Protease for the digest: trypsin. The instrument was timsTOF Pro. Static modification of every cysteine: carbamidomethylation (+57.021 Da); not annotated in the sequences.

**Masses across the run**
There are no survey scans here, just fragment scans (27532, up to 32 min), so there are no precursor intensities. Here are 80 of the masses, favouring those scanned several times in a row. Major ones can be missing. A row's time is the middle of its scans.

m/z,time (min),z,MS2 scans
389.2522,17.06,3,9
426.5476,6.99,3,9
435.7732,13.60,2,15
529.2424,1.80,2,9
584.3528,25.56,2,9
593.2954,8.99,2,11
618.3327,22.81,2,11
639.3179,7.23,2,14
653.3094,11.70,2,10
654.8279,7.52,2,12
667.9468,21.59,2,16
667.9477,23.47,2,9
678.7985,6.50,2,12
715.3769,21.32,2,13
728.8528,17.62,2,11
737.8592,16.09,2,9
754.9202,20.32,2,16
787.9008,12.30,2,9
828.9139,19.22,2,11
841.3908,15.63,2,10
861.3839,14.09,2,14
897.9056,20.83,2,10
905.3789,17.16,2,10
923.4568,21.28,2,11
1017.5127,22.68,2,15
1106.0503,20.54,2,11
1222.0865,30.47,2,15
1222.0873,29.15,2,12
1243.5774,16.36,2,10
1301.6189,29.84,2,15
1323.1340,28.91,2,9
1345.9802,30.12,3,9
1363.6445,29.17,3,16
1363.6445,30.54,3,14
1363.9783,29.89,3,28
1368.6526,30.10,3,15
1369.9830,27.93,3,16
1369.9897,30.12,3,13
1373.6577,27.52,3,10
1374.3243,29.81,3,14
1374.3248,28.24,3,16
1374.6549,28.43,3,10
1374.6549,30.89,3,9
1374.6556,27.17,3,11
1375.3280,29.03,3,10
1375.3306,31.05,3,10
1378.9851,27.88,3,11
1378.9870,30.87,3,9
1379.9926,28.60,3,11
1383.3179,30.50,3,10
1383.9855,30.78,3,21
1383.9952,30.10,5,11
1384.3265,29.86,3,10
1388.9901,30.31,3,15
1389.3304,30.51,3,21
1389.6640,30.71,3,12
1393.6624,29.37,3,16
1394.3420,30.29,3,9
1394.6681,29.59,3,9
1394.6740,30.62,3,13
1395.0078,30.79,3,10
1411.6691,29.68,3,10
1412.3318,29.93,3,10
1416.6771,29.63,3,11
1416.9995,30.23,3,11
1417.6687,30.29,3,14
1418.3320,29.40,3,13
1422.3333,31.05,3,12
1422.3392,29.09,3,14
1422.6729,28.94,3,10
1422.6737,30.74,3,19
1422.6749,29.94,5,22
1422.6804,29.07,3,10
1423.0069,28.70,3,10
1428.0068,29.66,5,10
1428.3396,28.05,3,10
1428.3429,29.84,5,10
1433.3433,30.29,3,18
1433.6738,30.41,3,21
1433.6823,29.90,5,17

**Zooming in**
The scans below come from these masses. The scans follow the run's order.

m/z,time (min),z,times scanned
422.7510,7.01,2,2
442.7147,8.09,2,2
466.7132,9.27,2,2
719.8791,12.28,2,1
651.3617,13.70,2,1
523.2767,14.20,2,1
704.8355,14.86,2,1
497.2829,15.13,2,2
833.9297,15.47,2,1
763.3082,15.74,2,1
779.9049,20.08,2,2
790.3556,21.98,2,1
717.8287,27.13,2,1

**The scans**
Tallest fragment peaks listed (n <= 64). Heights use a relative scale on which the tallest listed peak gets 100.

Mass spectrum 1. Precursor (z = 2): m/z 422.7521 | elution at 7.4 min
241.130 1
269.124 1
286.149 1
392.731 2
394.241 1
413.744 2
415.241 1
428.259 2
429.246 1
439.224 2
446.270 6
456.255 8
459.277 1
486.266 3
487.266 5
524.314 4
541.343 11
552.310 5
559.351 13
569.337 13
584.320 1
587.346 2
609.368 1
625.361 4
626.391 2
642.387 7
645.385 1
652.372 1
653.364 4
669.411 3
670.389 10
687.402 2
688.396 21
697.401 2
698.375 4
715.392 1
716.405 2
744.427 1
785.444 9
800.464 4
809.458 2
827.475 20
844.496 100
Putative peptide: REIGLTR
How sure: confident, 99%
Peak annotations: [(269.12, "b2-NH3"), (286.15, "b2"), (413.74, "precursor-H2O++"), (428.26, "y4-H2O"), (429.25, "y4-NH3"), (439.22, "b4-NH3"), (446.27, "y4"), (456.26, "b4"), (541.34, "y5-H2O"), (552.31, "b5-NH3"), (559.35, "y5"), (569.34, "b5"), (642.39, "a6"), (652.37, "b6-H2O"), (653.36, "b6-NH3"), (670.39, "b6"), (688.40, "y6"), (844.50, "precursor")]

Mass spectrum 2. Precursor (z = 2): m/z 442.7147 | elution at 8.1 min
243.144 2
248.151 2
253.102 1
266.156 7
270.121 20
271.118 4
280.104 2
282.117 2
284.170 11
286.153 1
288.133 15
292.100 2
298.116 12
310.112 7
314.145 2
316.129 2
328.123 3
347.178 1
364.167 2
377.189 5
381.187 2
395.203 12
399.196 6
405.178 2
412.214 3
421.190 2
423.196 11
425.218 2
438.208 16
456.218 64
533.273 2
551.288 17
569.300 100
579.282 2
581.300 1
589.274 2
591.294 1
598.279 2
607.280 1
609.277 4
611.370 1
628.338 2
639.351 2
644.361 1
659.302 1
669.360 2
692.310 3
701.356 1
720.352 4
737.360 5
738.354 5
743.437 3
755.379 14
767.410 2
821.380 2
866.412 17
Putative peptide: EWLGDHK
How sure: confident, 99%
Peak annotations: [(284.17, "y2"), (288.13, "a2"), (298.12, "b2-H2O"), (310.11, "int. GDH"), (316.13, "b2"), (381.19, "y3-H2O"), (399.20, "y3"), (423.20, "int. LGDH"), (438.21, "y4-H2O"), (456.22, "y4"), (551.29, "y5-H2O"), (569.30, "y5"), (738.35, "y6-NH3"), (755.38, "y6")]

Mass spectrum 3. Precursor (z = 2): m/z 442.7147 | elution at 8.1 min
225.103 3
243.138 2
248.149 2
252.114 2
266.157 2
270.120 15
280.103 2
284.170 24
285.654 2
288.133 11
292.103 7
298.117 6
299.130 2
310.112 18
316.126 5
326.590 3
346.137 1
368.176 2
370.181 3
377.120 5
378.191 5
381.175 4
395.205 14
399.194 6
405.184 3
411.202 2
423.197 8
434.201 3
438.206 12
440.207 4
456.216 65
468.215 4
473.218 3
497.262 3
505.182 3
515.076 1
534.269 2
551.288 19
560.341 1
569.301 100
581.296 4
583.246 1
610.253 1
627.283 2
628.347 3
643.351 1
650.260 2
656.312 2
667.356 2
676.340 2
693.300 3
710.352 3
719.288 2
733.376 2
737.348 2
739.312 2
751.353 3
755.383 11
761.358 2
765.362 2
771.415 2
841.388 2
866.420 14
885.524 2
The same precursor as scan 2 and at about the same time. Recurring here: that scan's b2, y2, y3, y4, y5 and y6.
Putative peptide: EWLGDHK
How sure: confident, 99%
Peak annotations: [(266.16, "y2-H2O"), (284.17, "y2"), (288.13, "a2"), (298.12, "b2-H2O"), (310.11, "int. GDH"), (316.13, "b2"), (378.19, "y6++"), (399.19, "y3"), (411.20, "b3-H2O"), (423.20, "int. LGDH"), (434.20, "precursor-NH3++"), (438.21, "y4-H2O"), (456.22, "y4"), (468.22, "b4-H2O"), (551.29, "y5-H2O"), (569.30, "y5"), (583.25, "b5-H2O"), (755.38, "y6")]

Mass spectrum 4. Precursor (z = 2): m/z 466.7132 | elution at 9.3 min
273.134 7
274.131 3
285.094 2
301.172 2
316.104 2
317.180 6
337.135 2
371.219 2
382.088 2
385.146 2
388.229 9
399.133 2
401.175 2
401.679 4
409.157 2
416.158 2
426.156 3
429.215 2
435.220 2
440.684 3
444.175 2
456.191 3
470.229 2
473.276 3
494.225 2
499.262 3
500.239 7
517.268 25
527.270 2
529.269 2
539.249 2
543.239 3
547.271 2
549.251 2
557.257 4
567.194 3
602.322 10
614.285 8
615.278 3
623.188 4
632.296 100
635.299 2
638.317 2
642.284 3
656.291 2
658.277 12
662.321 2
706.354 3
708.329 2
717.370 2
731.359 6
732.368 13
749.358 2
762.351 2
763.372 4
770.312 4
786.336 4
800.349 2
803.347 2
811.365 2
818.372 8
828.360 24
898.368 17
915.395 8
Putative peptide: NWDEAAAR
How sure: confident, 98%
Peak annotations: [(273.13, "a2"), (388.23, "y4"), (399.13, "b3-NH3"), (401.18, "y7-NH3++"), (416.16, "b3"), (499.26, "y5-H2O"), (500.24, "y5-NH3"), (517.27, "y5"), (614.29, "y6-H2O"), (615.28, "y6-NH3"), (632.30, "y6"), (818.37, "y7")]

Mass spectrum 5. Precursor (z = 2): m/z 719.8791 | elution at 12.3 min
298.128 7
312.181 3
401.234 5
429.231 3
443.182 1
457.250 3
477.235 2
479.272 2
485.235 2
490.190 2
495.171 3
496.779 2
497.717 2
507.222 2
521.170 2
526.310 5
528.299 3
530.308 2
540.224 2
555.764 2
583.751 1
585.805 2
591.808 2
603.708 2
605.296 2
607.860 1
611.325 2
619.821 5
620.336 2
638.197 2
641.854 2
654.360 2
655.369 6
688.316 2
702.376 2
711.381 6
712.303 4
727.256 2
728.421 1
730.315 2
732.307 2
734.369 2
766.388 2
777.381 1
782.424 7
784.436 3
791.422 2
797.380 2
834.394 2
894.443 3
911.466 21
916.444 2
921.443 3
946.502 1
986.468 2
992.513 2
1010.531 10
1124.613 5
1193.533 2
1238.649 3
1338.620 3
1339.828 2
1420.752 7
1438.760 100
Putative peptide: VTDLVEQQTLHR
How sure: confident, 99%
Peak annotations: [(312.18, "y2"), (401.23, "a4"), (429.23, "b4"), (485.24, "int. VEQQ"), (526.31, "y4"), (528.30, "b5"), (611.33, "y10-NH3++"), (619.82, "y10++"), (654.36, "y5"), (711.38, "precursor-NH3++"), (782.42, "y6"), (894.44, "y7-NH3"), (911.47, "y7"), (992.51, "y8-H2O"), (1010.53, "y8"), (1238.65, "y10"), (1438.76, "precursor")]

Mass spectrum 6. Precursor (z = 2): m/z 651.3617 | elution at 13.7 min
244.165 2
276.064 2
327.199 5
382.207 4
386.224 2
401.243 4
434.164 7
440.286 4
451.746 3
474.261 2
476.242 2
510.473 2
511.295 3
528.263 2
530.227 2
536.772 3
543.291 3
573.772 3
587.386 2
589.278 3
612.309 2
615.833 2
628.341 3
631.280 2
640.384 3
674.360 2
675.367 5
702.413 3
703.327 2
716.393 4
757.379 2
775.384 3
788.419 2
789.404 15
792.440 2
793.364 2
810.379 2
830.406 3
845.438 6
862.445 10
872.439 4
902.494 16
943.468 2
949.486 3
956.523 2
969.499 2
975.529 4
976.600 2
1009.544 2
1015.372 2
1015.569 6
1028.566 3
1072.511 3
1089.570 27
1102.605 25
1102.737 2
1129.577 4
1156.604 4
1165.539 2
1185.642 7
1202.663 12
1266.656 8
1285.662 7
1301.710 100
Putative peptide: VLNLCDKLAQK
How sure: confident, 99%
Peak annotations: [(327.20, "b3"), (440.29, "b4"), (536.77, "y9-NH3++"), (587.39, "y5"), (702.41, "y6"), (862.45, "y7"), (956.52, "b8"), (975.53, "y8"), (1009.54, "b9-H2O"), (1089.57, "y9"), (1202.66, "y10")]

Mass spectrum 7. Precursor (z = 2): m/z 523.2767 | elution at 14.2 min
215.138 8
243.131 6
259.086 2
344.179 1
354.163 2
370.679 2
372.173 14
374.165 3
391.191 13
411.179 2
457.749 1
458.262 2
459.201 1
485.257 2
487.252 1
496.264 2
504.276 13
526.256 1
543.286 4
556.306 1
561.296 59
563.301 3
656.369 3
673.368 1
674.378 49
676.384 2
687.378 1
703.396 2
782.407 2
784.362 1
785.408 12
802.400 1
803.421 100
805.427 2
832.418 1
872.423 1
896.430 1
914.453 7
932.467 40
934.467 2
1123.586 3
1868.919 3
Putative peptide: LEELGISER
How sure: confident, 99%
Peak annotations: [(215.14, "a2"), (243.13, "b2"), (344.18, "a3"), (354.16, "b3-H2O"), (372.17, "b3"), (374.17, "y3-NH3"), (391.19, "y3"), (485.26, "b4"), (487.25, "y4-NH3"), (504.28, "y4"), (543.29, "y5-H2O"), (561.30, "y5"), (656.37, "y6-H2O"), (674.38, "y6"), (785.41, "y7-H2O"), (803.42, "y7"), (914.45, "y8-H2O"), (932.47, "y8")]

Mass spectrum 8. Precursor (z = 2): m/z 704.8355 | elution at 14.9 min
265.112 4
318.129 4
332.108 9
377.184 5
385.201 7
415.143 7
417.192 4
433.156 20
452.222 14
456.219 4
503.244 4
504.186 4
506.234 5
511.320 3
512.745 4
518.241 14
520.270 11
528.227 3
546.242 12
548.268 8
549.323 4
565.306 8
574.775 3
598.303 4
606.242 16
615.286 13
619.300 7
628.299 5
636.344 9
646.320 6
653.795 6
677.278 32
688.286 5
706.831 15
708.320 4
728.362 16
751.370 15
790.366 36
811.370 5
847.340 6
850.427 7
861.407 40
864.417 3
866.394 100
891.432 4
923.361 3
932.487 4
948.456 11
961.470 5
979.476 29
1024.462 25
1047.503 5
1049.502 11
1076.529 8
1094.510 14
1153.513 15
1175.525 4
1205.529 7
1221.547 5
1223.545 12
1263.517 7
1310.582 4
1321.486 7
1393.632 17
Putative peptide: AAIEYAIANDRDS
How sure: confident, 99%
Peak annotations: [(377.18, "y3"), (385.20, "b4"), (512.75, "y9++"), (520.27, "a5"), (548.27, "b5"), (606.24, "y5"), (619.30, "b6"), (677.28, "y6"), (790.37, "y7"), (861.41, "y8"), (1024.46, "y9"), (1153.51, "y10")]

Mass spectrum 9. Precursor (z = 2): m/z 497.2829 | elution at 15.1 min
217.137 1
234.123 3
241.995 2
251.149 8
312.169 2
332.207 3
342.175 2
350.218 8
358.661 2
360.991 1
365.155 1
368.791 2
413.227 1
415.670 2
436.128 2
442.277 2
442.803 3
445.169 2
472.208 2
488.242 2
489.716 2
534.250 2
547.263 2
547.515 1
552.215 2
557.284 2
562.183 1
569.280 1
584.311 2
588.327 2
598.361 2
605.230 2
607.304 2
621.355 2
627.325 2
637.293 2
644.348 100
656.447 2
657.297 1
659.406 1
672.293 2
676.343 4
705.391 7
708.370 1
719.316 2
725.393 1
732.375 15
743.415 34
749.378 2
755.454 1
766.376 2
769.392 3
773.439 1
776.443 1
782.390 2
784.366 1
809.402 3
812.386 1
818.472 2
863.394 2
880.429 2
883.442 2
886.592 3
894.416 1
Putative peptide: unidentified

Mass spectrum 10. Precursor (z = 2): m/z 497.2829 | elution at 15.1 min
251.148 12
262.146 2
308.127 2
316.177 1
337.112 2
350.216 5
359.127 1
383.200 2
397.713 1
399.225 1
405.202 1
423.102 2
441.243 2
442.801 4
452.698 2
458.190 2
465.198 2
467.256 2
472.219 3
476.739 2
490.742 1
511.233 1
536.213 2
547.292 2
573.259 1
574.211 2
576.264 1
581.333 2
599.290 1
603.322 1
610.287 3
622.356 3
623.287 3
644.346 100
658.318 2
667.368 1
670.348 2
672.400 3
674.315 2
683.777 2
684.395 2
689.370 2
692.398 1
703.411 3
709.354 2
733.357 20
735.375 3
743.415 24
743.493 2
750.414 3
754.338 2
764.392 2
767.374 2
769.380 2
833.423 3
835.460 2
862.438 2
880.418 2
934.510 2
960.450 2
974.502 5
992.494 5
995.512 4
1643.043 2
Putative peptide: IHVPFAPGR
How sure: doubtful, 35%
Alternatives: another sequence or form - leaning, 65%
Peak annotations: [(251.15, "b2"), (350.22, "b3"), (383.20, "y4-NH3"), (547.29, "y5"), (644.35, "y6"), (743.42, "y7")]

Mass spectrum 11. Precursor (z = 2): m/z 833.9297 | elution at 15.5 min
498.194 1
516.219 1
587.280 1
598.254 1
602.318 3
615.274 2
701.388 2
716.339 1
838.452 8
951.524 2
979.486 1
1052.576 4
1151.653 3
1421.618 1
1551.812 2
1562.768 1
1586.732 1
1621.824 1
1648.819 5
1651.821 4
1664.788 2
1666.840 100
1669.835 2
Putative peptide: DNQSAVTIHVLQGER
How sure: confident, 99%
Peak annotations: [(498.19, "b5-H2O"), (598.25, "b6-NH3"), (602.32, "y5"), (615.27, "b6"), (701.39, "y6"), (838.45, "y7"), (951.52, "y8"), (1052.58, "y9"), (1151.65, "y10"), (1551.81, "y14"), (1666.84, "precursor")]

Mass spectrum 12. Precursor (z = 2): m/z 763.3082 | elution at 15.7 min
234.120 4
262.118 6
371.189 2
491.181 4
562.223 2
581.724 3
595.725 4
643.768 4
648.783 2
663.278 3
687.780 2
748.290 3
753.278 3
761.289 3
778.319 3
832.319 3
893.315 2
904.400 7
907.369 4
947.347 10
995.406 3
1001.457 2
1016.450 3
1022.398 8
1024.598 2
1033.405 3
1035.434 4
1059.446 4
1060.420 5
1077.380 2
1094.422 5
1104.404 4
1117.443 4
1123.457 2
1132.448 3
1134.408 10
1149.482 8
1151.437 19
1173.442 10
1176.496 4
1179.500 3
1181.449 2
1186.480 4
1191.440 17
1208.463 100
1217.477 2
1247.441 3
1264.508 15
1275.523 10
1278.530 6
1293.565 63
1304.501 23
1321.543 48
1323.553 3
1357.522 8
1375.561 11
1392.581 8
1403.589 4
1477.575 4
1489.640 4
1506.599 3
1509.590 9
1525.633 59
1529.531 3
Putative peptide: NFDNMREDEGLAD
How sure: confident, 99%
Peak annotations: [(234.12, "a2"), (262.12, "b2"), (371.19, "int. EGLA"), (595.73, "b10-H2O++"), (748.29, "y7"), (904.40, "y8"), (907.37, "b7"), (1022.40, "b8"), (1035.43, "y9"), (1132.45, "y10-NH3"), (1134.41, "b9-NH3"), (1149.48, "y10"), (1151.44, "b9"), (1191.44, "b10-NH3"), (1208.46, "b10"), (1264.51, "y11"), (1321.54, "b11"), (1375.56, "b12-NH3"), (1392.58, "b12")]

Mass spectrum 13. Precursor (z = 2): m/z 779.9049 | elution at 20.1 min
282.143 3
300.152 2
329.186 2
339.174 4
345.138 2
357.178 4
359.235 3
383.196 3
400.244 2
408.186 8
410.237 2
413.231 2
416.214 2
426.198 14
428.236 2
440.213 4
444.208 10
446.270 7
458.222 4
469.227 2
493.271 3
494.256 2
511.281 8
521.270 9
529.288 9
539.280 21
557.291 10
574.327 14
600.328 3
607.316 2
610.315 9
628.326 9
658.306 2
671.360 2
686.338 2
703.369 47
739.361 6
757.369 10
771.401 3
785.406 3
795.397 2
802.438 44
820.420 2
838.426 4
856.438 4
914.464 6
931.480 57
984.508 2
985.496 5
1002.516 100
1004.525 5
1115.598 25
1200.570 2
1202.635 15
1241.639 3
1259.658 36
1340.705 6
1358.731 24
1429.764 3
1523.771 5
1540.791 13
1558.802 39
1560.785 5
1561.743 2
Putative peptide: EAVGSIAEVEQSALR
How sure: confident, 99%
Peak annotations: [(282.14, "b3-H2O"), (300.15, "b3"), (345.14, "int. EQS"), (357.18, "b4"), (359.24, "y3"), (416.21, "a5"), (426.20, "b5-H2O"), (444.21, "b5"), (446.27, "y4"), (539.28, "b6-H2O"), (557.29, "b6"), (574.33, "y5"), (600.33, "a7"), (610.32, "b7-H2O"), (628.33, "b7"), (686.34, "y6-NH3"), (703.37, "y6"), (739.36, "b8-H2O"), (757.37, "b8"), (785.41, "y7-NH3"), (802.44, "y7"), (838.43, "b9-H2O"), (856.44, "b9"), (914.46, "y8-NH3"), (931.48, "y8"), (984.51, "y9-H2O"), (1002.52, "y9"), (1115.60, "y10"), (1200.57, "b12"), (1202.64, "y11"), (1241.64, "y12-H2O"), (1259.66, "y12"), (1340.71, "y13-H2O"), (1358.73, "y13"), (1429.76, "y14"), (1558.80, "precursor")]

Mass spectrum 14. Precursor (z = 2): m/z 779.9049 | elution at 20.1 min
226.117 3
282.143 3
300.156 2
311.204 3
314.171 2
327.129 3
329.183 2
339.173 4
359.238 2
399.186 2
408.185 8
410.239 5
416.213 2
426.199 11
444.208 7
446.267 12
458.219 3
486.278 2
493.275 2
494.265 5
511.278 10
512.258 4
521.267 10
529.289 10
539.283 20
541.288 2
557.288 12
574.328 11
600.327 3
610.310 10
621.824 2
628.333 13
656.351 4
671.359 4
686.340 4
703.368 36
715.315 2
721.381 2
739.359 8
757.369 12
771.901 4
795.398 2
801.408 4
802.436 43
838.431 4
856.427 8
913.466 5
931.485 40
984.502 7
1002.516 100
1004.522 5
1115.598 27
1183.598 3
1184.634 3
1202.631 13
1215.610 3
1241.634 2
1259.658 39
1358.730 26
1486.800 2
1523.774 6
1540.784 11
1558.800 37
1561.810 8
Same precursor as scan 13 and at about the same time. The peaks in common include that scan's y6, y7, y8, y9, y10, y11, y12 and y13.
Putative peptide: EAVGSIAEVEQSALR
How sure: confident, 99%
Peak annotations: [(282.14, "b3-H2O"), (300.16, "b3"), (314.17, "int. IAE"), (329.18, "int. GSIA"), (359.24, "y3"), (416.21, "a5"), (426.20, "b5-H2O"), (444.21, "b5"), (446.27, "y4"), (539.28, "b6-H2O"), (557.29, "b6"), (574.33, "y5"), (610.31, "b7-H2O"), (621.82, "y12-NH3++"), (628.33, "b7"), (671.36, "y13-NH3++"), (686.34, "y6-NH3"), (703.37, "y6"), (739.36, "b8-H2O"), (757.37, "b8"), (802.44, "y7"), (838.43, "b9-H2O"), (856.43, "b9"), (913.47, "y8-H2O"), (931.49, "y8"), (984.50, "y9-H2O"), (1002.52, "y9"), (1115.60, "y10"), (1184.63, "y11-H2O"), (1202.63, "y11"), (1241.63, "y12-H2O"), (1259.66, "y12"), (1358.73, "y13"), (1558.80, "precursor")]

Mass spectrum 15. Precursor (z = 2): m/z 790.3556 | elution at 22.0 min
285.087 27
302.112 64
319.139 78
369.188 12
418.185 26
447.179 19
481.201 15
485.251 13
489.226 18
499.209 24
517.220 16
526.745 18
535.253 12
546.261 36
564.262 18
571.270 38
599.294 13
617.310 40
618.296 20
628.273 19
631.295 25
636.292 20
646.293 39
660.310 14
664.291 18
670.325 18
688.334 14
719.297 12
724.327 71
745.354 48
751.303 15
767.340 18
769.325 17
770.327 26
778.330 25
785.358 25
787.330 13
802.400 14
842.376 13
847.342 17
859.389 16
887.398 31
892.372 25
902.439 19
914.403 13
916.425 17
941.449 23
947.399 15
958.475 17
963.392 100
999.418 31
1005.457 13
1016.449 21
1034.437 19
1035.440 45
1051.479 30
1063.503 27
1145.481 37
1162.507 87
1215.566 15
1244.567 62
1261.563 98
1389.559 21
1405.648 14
Putative peptide: SSEGGVFNNAAQVWN
How sure: confident, 99%
Peak annotations: [(302.11, "y2-NH3"), (319.14, "y2"), (485.25, "int. AQVW"), (489.23, "a6"), (499.21, "b6-H2O"), (517.22, "b6"), (546.26, "y4"), (617.31, "y5"), (636.29, "a7"), (646.29, "b7-H2O"), (664.29, "b7"), (688.33, "y6"), (778.33, "b8"), (785.36, "y7-NH3"), (802.40, "y7"), (892.37, "b9"), (916.43, "y8"), (1016.45, "b11-H2O"), (1034.44, "b11"), (1063.50, "y9"), (1145.48, "b12-NH3"), (1162.51, "b12"), (1244.57, "b13-NH3"), (1261.56, "b13"), (1405.65, "y13")]

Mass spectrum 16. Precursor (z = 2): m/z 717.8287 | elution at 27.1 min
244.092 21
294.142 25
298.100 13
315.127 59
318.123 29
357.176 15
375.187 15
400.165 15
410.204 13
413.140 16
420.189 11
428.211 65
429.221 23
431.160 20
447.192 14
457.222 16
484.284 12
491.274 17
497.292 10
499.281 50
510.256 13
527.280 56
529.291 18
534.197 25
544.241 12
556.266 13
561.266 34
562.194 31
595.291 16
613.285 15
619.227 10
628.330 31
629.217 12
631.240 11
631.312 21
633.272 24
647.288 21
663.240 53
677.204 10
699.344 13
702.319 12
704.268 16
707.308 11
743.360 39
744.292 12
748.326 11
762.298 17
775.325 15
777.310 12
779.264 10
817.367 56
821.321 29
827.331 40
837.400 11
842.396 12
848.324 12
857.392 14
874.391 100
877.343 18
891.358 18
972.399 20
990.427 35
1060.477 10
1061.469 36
Putative peptide: DQALVTDMWENL
How sure: confident, 99%
Peak annotations: [(244.09, "b2"), (298.10, "b3-NH3"), (315.13, "b3"), (357.18, "y3-H2O"), (375.19, "y3"), (410.20, "b4-H2O"), (428.21, "b4"), (447.19, "int. VTDM"), (510.26, "b5-NH3"), (527.28, "b5"), (534.20, "int. TDMW"), (544.24, "y4-NH3"), (561.27, "y4"), (562.19, "int. DMWE"), (628.33, "b6"), (743.36, "b7"), (874.39, "b8"), (891.36, "y7-NH3"), (990.43, "y8-NH3"), (1060.48, "b9")]

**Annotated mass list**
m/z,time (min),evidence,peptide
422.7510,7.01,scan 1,REIGLTR
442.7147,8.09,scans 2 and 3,EWLGDHK
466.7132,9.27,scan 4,NWDEAAAR
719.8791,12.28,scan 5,VTDLVEQQTLHR
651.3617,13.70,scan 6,VLNLCDKLAQK
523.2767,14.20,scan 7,LEELGISER
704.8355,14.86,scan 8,AAIEYAIANDRDS
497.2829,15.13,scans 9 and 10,IHVPFAPGR (only a guess)
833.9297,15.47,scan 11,DNQSAVTIHVLQGER
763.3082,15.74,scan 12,NFDNMREDEGLAD
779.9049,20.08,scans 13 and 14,EAVGSIAEVEQSALR
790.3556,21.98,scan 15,SSEGGVFNNAAQVWN
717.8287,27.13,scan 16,DQALVTDMWENL